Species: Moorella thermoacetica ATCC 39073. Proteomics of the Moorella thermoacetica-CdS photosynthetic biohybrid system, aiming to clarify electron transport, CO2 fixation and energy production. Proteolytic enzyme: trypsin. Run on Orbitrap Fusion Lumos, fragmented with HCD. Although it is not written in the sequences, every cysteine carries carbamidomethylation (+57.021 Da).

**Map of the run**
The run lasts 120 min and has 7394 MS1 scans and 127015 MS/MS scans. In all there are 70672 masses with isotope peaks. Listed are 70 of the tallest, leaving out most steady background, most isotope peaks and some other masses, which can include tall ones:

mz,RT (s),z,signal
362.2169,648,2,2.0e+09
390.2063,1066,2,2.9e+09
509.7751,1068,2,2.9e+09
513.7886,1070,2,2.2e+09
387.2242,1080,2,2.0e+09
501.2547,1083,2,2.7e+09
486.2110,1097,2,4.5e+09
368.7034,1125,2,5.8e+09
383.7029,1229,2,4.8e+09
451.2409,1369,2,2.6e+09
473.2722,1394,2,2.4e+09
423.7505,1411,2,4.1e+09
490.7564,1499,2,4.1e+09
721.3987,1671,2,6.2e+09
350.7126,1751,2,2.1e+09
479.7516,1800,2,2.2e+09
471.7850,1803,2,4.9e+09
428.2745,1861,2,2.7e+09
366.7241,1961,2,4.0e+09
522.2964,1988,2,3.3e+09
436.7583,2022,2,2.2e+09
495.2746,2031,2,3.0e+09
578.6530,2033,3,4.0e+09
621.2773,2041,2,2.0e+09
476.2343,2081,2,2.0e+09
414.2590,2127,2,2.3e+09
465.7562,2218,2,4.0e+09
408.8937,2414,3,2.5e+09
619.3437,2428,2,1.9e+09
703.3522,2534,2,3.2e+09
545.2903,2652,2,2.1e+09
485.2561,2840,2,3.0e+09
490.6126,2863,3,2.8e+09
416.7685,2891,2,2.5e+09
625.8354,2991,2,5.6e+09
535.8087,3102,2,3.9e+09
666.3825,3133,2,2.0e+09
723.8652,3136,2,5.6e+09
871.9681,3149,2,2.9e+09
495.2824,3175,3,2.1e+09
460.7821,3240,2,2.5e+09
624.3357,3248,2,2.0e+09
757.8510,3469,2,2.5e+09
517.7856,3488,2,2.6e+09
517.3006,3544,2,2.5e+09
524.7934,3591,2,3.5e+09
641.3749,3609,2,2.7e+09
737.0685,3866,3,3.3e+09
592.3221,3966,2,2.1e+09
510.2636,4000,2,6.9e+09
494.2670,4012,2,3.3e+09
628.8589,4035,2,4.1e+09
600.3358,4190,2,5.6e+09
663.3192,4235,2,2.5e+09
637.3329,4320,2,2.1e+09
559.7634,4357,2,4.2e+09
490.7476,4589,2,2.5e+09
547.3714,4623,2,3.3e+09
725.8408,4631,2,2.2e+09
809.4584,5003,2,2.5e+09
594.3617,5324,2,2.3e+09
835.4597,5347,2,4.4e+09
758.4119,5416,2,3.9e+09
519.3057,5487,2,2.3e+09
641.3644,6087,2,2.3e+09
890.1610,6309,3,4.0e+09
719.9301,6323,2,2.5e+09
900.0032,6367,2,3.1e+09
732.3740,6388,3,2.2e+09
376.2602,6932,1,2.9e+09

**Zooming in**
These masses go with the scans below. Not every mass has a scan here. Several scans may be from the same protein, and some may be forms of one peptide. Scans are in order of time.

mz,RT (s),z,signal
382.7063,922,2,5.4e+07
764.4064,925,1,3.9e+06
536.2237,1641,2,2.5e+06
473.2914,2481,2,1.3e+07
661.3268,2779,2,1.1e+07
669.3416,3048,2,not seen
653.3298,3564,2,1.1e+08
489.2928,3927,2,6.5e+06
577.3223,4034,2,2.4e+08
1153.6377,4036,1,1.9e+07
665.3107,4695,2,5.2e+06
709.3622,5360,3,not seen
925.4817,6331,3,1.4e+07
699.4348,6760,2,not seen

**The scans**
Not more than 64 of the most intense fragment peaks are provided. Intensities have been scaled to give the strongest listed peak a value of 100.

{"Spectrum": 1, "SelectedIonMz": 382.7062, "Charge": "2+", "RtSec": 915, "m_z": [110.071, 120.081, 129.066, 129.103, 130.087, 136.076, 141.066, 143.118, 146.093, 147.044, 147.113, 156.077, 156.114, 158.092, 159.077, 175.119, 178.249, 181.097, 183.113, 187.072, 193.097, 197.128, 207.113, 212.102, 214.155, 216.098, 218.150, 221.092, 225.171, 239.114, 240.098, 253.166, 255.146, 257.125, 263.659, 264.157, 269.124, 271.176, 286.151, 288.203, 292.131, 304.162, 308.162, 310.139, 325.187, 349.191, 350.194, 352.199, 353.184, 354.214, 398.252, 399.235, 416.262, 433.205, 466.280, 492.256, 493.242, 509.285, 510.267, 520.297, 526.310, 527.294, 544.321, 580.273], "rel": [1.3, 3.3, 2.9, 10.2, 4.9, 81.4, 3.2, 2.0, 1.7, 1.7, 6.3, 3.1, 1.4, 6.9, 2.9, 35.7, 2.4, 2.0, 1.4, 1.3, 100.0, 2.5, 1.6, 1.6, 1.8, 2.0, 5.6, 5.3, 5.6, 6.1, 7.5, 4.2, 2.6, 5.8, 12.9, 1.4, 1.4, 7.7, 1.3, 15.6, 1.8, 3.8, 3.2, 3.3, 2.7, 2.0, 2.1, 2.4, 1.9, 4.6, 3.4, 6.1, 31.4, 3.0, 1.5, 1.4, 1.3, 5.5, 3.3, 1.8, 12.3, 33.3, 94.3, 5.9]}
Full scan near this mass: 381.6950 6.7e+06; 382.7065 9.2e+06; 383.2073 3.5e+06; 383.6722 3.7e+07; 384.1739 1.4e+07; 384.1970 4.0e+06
Leading candidate: FGSGQIR 0.85
Protein: Gamma-glutamyl phosphate reductase (proA, Q2RKZ6)
Explained peaks: 175.119 = y1 +R, 288.203 = y2 +I, 416.262 = y3 +Q, 292.131 = b3 +FGS, 158.092 = y1-NH3, 271.176 = y2-NH3, 398.252 = y3-H2O, 399.235 = y3-NH3, 120.081 = imm(F)

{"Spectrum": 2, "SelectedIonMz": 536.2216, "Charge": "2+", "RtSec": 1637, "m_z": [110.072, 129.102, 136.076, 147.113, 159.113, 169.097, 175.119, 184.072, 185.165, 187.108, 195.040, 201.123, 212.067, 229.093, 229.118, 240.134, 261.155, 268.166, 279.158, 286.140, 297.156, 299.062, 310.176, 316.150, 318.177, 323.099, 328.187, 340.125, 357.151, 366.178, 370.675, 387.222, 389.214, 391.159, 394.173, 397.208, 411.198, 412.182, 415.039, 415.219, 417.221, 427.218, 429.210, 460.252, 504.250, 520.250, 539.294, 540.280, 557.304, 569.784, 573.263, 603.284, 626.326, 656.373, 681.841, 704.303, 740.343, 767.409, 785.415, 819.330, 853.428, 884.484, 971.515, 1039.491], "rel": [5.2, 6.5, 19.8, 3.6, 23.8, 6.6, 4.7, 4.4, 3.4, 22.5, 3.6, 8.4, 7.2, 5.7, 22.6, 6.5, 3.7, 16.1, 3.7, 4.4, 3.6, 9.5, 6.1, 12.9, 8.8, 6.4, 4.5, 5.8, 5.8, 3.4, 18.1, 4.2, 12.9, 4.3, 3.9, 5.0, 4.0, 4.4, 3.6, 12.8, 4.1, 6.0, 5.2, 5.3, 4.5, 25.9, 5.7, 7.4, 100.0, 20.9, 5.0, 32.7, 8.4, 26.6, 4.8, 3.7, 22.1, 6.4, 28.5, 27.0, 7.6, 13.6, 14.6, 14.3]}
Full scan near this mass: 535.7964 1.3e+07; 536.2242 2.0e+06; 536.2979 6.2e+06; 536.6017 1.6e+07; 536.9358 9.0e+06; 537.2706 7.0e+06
Leading candidate: no reliable match
Several fragments fit a peptide of similar m/z: VSVEVPAAGNK, charge 2, m/z 535.80; its peaks: 147.113 = y1, 187.108 = b2, 261.155 = y2, 318.177 = y3, 389.214 = y4, 415.219 = b4, 460.252 = y5, 557.304 = y6, 656.373 = y7, 785.415 = y8, 884.484 = y9, 971.515 = y10

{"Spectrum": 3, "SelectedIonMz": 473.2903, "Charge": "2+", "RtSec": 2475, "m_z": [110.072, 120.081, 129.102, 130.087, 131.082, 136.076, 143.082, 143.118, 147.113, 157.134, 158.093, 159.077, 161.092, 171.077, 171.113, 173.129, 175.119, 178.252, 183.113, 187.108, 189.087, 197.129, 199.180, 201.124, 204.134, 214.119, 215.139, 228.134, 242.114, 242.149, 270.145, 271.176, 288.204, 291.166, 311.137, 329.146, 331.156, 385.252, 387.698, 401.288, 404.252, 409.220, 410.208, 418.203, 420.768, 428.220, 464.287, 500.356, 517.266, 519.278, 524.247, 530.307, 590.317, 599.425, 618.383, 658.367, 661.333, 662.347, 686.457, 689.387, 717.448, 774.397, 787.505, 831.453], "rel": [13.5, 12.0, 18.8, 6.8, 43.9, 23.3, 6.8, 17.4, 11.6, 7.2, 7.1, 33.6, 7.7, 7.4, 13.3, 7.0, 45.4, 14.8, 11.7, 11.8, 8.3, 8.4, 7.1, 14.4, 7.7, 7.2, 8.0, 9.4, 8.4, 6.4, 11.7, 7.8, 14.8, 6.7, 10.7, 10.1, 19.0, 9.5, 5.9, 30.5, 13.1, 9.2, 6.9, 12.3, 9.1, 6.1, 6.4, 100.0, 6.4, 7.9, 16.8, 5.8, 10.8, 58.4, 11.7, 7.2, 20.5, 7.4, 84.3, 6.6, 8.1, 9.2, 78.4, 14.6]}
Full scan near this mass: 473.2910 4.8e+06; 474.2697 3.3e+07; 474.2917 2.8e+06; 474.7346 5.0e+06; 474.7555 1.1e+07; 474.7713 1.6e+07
Leading candidate: SATSVVLLR 0.99
Protein: Chorismate dehydratase (mqnA, Q2RHE4)
Explained peaks: 175.119 = y1 +R, 288.204 = y2 +L, 401.288 = y3 +L, 500.356 = y4 +V, 599.425 = y5 +V, 686.457 = y6 +S, 787.505 = y7 +T, 159.077 = b2 +SA, 158.093 = y1-NH3, 271.176 = y2-NH3, 385.252 = y7-H2O²⁺, 420.768 = y8-H2O²⁺, 242.114 = b3-H2O, 329.146 = b4-H2O, 131.082 = a2, 464.287 = prec-H2O²⁺, 161.092 = int(TS-CO), 171.077 = int(TS-H2O), 187.108 = int(SV), 189.087 = int(TS)

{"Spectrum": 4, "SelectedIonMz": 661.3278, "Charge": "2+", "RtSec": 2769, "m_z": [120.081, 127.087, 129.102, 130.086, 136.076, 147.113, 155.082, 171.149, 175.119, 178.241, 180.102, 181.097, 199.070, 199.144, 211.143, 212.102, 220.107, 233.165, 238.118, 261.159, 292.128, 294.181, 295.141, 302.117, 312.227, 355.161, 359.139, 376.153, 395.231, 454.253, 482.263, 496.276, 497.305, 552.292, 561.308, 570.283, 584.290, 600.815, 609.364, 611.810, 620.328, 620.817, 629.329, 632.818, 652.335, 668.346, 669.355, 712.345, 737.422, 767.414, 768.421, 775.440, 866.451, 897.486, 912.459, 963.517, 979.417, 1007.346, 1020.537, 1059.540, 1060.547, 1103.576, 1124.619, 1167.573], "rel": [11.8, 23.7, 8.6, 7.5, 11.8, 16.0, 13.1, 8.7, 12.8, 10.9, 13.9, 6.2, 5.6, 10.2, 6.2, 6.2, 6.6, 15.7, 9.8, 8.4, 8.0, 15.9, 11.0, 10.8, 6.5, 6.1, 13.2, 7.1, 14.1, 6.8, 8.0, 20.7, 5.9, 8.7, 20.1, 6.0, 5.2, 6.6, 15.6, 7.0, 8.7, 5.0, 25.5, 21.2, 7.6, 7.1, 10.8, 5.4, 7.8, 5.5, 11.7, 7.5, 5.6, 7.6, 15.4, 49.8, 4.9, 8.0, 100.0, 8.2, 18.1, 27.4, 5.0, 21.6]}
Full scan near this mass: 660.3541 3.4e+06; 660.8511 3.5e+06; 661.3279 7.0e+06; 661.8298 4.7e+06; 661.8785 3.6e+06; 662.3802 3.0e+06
Leading candidate: GPM[Oxidation]GPEQLTTFK 0.99
Protein: Gamma-glutamyl phosphate reductase (proA, Q2RKZ6)
Explained peaks: 147.113 = y1 +K, 294.181 = y2 +F, 395.231 = y3 +T, 496.276 = y4 +T, 609.364 = y5 +L, 737.422 = y6 +Q, 963.517 = y8 +PE, 482.263 = y8²⁺, 1020.537 = y9 +G, 1167.573 = y10 +M[Oxidation], 584.290 = y10²⁺, 632.818 = y11²⁺ +P, 155.082 = b2 +GP, 302.117 = b3 +M[Oxidation], 359.139 = b4 +G, 129.102 = y1-H2O, 130.086 = y1-NH3, 1103.576 = y10-CH4SO, 552.292 = y10-CH4SO²⁺, 600.815 = y11-CH4SO²⁺, 238.118 = b3-CH4SO, 295.141 = b4-CH4SO, 127.087 = a2, 629.329 = prec-CH4SO²⁺, 355.161 = int(PEQ), 120.081 = imm(F)

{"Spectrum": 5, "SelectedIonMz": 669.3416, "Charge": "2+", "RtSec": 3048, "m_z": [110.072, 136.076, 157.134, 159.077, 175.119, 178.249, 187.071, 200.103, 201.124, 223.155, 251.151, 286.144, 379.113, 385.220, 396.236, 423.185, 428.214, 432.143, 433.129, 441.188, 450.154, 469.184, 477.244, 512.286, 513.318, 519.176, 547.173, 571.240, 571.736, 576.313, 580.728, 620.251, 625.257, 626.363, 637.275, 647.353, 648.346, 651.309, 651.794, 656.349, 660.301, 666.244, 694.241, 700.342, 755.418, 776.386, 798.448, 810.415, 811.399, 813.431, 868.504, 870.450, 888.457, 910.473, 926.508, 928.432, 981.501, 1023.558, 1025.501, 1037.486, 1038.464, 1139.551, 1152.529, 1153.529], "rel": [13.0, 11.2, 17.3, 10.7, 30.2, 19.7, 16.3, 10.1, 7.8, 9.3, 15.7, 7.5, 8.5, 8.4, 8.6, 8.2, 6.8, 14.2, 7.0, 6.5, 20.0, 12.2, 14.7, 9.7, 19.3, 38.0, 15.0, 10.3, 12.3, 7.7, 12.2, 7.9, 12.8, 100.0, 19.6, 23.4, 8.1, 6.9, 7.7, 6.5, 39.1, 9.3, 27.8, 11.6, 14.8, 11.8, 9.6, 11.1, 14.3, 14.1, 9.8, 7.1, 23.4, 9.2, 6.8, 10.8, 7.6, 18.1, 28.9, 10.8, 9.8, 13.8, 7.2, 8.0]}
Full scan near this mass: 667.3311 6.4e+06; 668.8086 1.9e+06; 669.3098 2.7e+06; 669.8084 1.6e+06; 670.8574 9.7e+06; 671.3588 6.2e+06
Leading candidate: ADQPGAGLDPLQR 0.80
Protein: Copper amine oxidase-like protein (Moth_2073, Q2RGS1), if the peptide is right
Explained peaks: 175.119 = y1 +R, 513.318 = y4 +PLQ, 798.448 = y7 +GLD, 926.508 = y9 +GA, 1023.558 = y10 +P, 512.286 = y10²⁺, 576.313 = y11²⁺ +Q, 187.071 = b2 +AD, 159.077 = a2

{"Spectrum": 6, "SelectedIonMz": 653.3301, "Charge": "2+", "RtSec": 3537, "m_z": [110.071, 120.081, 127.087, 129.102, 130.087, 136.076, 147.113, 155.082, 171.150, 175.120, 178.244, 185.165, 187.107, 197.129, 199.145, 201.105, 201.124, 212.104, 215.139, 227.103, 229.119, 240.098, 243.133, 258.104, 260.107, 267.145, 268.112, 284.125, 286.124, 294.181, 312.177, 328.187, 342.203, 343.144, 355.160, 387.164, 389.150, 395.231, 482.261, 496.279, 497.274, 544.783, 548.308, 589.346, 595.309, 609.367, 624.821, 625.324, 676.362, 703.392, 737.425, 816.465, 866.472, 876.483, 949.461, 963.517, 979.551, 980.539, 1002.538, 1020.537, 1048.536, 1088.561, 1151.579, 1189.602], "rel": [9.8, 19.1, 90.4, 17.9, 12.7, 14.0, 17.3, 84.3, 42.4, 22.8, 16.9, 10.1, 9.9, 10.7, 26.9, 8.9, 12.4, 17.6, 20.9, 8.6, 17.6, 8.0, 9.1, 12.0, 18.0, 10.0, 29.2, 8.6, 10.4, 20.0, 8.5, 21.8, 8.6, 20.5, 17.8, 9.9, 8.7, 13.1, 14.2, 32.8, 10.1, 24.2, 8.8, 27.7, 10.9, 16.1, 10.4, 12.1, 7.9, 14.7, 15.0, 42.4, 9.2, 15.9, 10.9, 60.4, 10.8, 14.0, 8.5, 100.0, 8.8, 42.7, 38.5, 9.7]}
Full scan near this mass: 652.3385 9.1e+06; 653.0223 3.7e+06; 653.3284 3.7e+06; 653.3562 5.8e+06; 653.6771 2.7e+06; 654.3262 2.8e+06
Against scan 4, this peptide measures about 16.00 Da lighter. Recurring here: scan 4's y2, y3, y4, y5, y6, y8, y8²⁺ and y9. Shifted by that mass, divided by the ion's charge: scan 4's b3 to 286.124, b4 to 343.144, y10 to 1151.579, y11²⁺ to 624.821.
Leading candidate: GPMGPEQLTTFK 0.99
Protein: Gamma-glutamyl phosphate reductase (proA, Q2RKZ6)
Explained peaks: 147.113 = y1 +K, 294.181 = y2 +F, 395.231 = y3 +T, 496.279 = y4 +T, 609.367 = y5 +L, 737.425 = y6 +Q, 866.472 = y7 +E, 963.517 = y8 +P, 482.261 = y8²⁺, 1020.537 = y9 +G, 1151.579 = y10 +M, 624.821 = y11²⁺ +P, 155.082 = b2 +GP, 286.124 = b3 +M, 343.144 = b4 +G, 129.102 = y1-H2O, 130.087 = y1-NH3, 1002.538 = y9-H2O, 268.112 = b3-H2O, 127.087 = a2, 197.129 = int(LT-H2O), 215.139 = int(LT), 227.103 = int(PE), 284.125 = int(GPE), 355.160 = int(PEQ), 120.081 = imm(F), 625.324 = y11²⁺ 13C

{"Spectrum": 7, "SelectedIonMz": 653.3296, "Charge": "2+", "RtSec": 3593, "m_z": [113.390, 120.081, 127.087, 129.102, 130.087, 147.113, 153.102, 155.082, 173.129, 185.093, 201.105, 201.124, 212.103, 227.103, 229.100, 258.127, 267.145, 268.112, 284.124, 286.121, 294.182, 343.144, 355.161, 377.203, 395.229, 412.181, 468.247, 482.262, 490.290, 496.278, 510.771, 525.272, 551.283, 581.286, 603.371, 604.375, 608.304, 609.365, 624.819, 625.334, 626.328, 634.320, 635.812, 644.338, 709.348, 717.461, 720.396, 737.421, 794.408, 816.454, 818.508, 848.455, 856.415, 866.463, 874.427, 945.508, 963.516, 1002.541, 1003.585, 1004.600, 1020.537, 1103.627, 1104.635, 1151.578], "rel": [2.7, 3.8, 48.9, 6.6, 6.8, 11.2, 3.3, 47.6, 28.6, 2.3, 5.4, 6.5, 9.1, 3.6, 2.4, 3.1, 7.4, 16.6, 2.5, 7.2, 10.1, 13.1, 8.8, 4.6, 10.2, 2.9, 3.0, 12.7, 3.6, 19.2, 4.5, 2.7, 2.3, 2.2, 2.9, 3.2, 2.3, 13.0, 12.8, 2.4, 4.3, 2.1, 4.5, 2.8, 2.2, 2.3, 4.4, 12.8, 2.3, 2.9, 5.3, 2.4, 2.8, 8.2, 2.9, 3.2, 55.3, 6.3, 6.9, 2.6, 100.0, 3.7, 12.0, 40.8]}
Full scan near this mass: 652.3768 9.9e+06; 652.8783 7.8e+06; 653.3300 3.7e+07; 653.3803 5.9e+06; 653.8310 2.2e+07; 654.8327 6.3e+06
Same precursor as scan 6. Shared peaks include that scan's y5, y6, y7, y8, y8²⁺, y9, y10 and y11²⁺.
Leading candidate: GPMGPEQLTTFK 0.99
Protein: Gamma-glutamyl phosphate reductase (proA, Q2RKZ6)
Explained peaks: 147.113 = y1 +K, 294.182 = y2 +F, 395.229 = y3 +T, 496.278 = y4 +T, 609.365 = y5 +L, 737.421 = y6 +Q, 866.463 = y7 +E, 963.516 = y8 +P, 482.262 = y8²⁺, 1020.537 = y9 +G, 510.771 = y9²⁺, 1151.578 = y10 +M, 624.819 = y11²⁺ +P, 155.082 = b2 +GP, 286.121 = b3 +M, 343.144 = b4 +G, 129.102 = y1-H2O, 130.087 = y1-NH3, 720.396 = y6-NH3, 848.455 = y7-H2O, 945.508 = y8-H2O, 268.112 = b3-H2O, 127.087 = a2, 258.127 = a3, 201.105 = int(PM-CO), 227.103 = int(PE), 229.100 = int(PM), 284.124 = int(GPE), 355.161 = int(PEQ), 412.181 = int(GPEQ), 468.247 = int(PEQL), 120.081 = imm(F)
Probably mixed in: SITGQTLLLTEK, charge 2, m/z 652.38; its peaks: 201.124 = b2, 377.203 = y3, 490.290 = y4, 603.371 = y5, 1103.627 = y10

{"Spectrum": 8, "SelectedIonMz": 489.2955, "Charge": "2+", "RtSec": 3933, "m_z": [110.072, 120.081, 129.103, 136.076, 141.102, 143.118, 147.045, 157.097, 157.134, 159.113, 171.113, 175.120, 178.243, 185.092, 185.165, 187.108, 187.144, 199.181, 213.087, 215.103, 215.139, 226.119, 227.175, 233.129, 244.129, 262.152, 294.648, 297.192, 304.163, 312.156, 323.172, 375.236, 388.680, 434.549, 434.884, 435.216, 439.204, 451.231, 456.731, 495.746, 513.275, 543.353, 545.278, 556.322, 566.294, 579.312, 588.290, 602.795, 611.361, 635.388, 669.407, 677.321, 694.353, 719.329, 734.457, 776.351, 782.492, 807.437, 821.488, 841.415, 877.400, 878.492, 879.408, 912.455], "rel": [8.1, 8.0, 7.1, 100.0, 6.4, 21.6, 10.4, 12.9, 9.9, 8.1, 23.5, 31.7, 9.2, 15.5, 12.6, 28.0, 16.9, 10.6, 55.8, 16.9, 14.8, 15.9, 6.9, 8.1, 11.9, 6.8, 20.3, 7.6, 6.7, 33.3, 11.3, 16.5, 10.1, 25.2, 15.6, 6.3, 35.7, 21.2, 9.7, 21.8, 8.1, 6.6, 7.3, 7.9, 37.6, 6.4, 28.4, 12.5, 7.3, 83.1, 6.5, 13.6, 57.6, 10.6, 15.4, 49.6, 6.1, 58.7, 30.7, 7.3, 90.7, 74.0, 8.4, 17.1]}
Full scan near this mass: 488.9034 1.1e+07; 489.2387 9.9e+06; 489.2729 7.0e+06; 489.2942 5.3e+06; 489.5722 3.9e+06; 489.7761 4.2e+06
Leading candidate: VGSVFLLSR 0.99
Protein: Chorismate dehydratase (mqnA, Q2RHE4)
Explained peaks: 175.120 = y1 +R, 262.152 = y2 +S, 375.236 = y3 +L, 635.388 = y5 +FL, 734.457 = y6 +V, 821.488 = y7 +S, 157.097 = b2 +VG, 244.129 = b3 +S, 226.119 = b3-H2O, 129.103 = a2, 120.081 = imm(F)
Probably mixed in: YPDVITGMHFER, charge 3, m/z 488.90; its peaks: 304.163 = y2, 451.231 = y3, 588.290 = y4, 719.329 = y5, 776.351 = y6, 877.400 = y7

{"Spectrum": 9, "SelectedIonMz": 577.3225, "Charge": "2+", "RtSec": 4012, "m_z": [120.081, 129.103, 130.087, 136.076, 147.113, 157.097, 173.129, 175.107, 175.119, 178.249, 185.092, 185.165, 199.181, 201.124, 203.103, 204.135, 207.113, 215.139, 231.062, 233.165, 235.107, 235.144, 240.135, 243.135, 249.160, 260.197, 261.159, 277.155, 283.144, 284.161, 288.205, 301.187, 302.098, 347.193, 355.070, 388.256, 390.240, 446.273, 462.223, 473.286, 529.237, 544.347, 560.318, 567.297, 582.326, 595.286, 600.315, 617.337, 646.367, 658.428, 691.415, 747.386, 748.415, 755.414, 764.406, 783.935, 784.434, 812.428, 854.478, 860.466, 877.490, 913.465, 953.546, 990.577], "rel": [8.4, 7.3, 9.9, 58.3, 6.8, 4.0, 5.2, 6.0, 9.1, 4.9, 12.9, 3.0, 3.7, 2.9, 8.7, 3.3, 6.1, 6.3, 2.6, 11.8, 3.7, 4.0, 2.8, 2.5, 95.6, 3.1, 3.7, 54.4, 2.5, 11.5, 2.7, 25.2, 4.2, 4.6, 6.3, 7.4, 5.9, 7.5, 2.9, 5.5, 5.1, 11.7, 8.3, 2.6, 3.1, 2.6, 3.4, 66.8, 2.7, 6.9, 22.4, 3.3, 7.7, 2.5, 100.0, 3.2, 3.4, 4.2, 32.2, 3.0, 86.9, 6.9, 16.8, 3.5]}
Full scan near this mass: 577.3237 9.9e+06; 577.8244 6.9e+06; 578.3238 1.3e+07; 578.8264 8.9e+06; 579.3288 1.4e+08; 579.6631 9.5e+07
Leading candidate: YIIFGSGQIR 0.99
Protein: Gamma-glutamyl phosphate reductase (proA, Q2RKZ6)
Explained peaks: 175.119 = y1 +R, 288.205 = y2 +I, 473.286 = y4 +GQ, 560.318 = y5 +S, 617.337 = y6 +G, 764.406 = y7 +F, 877.490 = y8 +I, 990.577 = y9 +I, 277.155 = b2 +YI, 390.240 = b3 +I, 600.315 = y6-NH3, 747.386 = y7-NH3, 860.466 = y8-NH3, 249.160 = a2, 233.165 = int(IF-CO), 261.159 = int(IF), 120.081 = imm(F), 136.076 = imm(Y)

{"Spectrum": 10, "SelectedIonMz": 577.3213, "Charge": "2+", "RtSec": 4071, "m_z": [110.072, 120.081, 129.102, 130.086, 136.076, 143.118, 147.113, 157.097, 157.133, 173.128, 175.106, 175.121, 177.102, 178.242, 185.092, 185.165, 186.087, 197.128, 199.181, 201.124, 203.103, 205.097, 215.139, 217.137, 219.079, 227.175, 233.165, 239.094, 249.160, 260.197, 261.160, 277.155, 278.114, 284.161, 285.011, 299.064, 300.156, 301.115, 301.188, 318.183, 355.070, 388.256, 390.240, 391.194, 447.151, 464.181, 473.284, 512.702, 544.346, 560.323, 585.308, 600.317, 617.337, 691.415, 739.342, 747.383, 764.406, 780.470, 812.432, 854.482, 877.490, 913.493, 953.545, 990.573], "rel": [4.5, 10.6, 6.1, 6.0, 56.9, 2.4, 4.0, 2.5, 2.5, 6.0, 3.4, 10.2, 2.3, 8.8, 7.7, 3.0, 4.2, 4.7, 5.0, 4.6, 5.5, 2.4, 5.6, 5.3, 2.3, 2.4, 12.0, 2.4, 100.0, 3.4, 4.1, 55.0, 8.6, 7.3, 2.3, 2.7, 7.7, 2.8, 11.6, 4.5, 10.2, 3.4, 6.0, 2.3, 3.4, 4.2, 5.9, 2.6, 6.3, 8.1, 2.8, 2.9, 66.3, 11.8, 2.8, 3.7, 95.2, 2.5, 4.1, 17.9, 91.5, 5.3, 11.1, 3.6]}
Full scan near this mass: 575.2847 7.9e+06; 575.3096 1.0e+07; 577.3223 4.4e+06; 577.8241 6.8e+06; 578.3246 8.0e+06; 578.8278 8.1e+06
The same precursor as scan 9. Recurring here: scan 9's b2, b3, y1, y4, y6, y7, y8 and y9.
Leading candidate: YIIFGSGQIR 0.99
Protein: Gamma-glutamyl phosphate reductase (proA, Q2RKZ6)
Explained peaks: 175.121 = y1 +R, 473.284 = y4 +GQI, 617.337 = y6 +GS, 764.406 = y7 +F, 877.490 = y8 +I, 990.573 = y9 +I, 277.155 = b2 +YI, 390.240 = b3 +I, 600.317 = y6-NH3, 747.383 = y7-NH3, 249.160 = a2, 177.102 = int(FG-CO), 186.087 = int(GQ), 199.181 = int(II-CO), 205.097 = int(FG), 227.175 = int(II), 233.165 = int(IF-CO), 261.160 = int(IF), 318.183 = int(IFG), 120.081 = imm(F), 136.076 = imm(Y)

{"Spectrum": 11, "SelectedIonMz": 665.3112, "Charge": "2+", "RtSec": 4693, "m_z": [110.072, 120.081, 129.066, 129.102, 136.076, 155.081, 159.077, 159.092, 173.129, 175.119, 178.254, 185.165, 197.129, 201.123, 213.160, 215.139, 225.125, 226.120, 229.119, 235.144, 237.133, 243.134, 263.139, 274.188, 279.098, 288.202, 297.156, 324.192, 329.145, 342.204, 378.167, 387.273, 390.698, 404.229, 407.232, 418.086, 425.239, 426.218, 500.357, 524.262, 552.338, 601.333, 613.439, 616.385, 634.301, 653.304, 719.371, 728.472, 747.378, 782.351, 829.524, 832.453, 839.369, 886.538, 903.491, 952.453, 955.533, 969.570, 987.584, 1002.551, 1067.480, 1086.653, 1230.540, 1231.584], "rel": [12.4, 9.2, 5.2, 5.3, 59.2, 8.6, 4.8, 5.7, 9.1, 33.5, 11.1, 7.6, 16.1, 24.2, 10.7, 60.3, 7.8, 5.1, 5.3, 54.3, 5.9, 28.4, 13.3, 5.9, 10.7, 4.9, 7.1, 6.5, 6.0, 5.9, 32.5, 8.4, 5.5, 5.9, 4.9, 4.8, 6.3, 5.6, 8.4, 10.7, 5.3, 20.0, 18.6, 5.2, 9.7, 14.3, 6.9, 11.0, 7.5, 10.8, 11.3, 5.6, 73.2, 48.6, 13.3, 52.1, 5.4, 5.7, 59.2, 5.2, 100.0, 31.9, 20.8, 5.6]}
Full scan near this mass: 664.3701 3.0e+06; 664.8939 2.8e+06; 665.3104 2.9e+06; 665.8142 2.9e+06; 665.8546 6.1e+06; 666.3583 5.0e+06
Leading candidate: VYDLGEEWYR 0.99
Protein: Chorismate dehydratase (mqnA, Q2RHE4)
Explained peaks: 175.119 = y1 +R, 524.262 = y3 +WY, 653.304 = y4 +E, 782.351 = y5 +E, 839.369 = y6 +G, 952.453 = y7 +L, 1067.480 = y8 +D, 1230.540 = y9 +Y, 263.139 = b2 +VY, 378.167 = b3 +D, 235.144 = a2, 201.123 = int(DL-CO), 229.119 = int(DL), 279.098 = int(YD), 136.076 = imm(Y), 159.092 = imm(W)

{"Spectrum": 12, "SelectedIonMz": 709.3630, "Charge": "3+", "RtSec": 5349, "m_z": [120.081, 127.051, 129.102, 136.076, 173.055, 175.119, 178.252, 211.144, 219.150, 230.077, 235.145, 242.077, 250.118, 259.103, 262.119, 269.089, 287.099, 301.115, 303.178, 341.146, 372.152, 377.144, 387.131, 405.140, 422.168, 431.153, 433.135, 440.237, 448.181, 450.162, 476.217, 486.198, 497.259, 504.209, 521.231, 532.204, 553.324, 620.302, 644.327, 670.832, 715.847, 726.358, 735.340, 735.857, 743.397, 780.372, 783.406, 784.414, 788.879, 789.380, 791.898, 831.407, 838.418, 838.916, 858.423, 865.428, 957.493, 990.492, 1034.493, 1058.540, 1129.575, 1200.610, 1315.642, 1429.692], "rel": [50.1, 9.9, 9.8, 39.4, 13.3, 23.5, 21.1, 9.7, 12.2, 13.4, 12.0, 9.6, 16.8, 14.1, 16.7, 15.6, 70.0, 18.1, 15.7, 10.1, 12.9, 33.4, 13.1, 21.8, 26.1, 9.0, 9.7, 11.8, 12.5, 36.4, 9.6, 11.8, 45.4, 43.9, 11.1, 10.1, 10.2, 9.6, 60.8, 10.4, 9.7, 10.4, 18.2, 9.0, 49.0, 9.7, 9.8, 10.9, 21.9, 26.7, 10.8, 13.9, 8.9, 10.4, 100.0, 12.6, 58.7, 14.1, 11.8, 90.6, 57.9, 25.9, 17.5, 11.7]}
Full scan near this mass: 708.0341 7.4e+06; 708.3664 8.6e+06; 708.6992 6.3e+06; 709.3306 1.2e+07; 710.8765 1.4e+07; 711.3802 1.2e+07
Leading candidate: unknown
Several fragments fit a peptide of similar m/z: DGNYVFNDAATVDVFGHQR, charge 3, m/z 709.00; its peaks: 173.055 = b2, 175.119 = y1, 287.099 = b3, 303.178 = y2, 440.237 = y3, 450.162 = b4, 497.259 = y4, 644.327 = y5, 743.397 = y6, 858.423 = y7, 957.493 = y8, 1058.540 = y9, 1129.575 = y10, 1200.610 = y11, 1315.642 = y12

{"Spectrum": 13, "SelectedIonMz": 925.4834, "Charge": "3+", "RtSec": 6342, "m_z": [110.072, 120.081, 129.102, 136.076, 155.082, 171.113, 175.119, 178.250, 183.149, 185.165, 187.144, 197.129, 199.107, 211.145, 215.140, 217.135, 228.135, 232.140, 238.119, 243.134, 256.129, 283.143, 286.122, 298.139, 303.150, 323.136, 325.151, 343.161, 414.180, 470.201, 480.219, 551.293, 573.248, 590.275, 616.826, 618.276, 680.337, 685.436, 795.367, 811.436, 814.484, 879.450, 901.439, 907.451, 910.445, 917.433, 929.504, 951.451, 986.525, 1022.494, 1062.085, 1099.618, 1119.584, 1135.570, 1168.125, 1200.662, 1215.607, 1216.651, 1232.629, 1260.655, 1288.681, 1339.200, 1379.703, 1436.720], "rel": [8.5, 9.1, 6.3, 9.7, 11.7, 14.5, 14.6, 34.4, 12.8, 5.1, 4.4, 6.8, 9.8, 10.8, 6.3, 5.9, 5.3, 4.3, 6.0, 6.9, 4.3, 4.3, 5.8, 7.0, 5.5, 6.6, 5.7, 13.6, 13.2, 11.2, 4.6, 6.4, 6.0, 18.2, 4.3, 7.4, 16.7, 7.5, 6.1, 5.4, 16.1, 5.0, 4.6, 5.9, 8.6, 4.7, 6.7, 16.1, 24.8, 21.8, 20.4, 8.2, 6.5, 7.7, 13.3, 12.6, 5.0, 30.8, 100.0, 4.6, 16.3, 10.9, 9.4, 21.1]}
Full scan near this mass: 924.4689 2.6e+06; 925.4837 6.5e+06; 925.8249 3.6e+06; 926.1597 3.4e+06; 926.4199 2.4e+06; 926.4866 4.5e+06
Leading candidate: PTGSPPDWGRPEALLTIGDEALQVVR 0.99
Protein: Chorismate dehydratase (mqnA, Q2RHE4)
Explained peaks: 175.119 = y1 +R, 685.436 = y6, 814.484 = y7 +E, 929.504 = y8 +D, 986.525 = y9 +G, 1099.618 = y10 +I, 1200.662 = y11 +T, 1062.085 = y19²⁺, 1119.584 = y20²⁺ +D, 1168.125 = y21²⁺ +P, 1216.651 = y22²⁺ +P, 1288.681 = y24²⁺ +GS, 1339.200 = y25²⁺ +T, 199.107 = b2 +PT, 256.129 = b3 +G, 343.161 = b4 +S, 238.119 = b3-H2O, 325.151 = b4-H2O, 171.113 = a2, 228.135 = a3, 298.139 = int(PEA)

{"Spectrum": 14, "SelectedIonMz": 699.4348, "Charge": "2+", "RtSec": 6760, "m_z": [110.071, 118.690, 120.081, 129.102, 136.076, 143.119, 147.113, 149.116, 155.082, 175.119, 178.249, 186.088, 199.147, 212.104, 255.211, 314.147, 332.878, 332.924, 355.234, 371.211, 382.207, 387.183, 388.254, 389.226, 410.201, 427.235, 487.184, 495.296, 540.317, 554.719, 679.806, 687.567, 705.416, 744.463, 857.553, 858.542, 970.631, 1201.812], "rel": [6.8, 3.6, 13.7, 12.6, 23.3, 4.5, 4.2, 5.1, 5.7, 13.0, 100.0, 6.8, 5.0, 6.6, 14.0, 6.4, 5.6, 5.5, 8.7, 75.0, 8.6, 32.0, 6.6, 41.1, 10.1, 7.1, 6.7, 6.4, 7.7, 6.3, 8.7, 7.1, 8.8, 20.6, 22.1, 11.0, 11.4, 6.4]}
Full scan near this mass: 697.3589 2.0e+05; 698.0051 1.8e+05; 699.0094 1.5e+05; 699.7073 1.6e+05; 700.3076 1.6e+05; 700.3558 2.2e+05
Leading candidate: no reliable match

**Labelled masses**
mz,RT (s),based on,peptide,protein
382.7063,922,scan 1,FGSGQIR,proA
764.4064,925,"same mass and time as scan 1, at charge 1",FGSGQIR,proA
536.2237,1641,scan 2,no label,-
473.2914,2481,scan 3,SATSVVLLR,mqnA
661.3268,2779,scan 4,GPM[Oxidation]GPEQLTTFK,proA
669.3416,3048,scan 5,ADQPGAGLDPLQR (uncertain),"Copper amine oxidase-like protein (Q2RGS1), if the peptide is right"
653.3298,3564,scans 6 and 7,GPMGPEQLTTFK,proA
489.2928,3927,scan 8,VGSVFLLSR,mqnA
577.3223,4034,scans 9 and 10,YIIFGSGQIR,proA
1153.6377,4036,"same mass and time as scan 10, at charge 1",YIIFGSGQIR,proA
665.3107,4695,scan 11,VYDLGEEWYR,mqnA
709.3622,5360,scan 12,no label,-
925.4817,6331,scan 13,PTGSPPDWGRPEALLTIGDEALQVVR,mqnA
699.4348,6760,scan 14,no label,-

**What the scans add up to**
- Scans 1, 4, 6, 7, 9 and 10: 3 peptides of Gamma-glutamyl phosphate reductase (proA, Q2RKZ6). These scans cover residues 396-417 of its 418 residues.
- Scans 3, 8, 11 and 13: 4 peptides of Chorismate dehydratase (mqnA, Q2RHE4). These scans cover residues 80-88, 105-113, 130-155 and 162-171 of its 286 residues.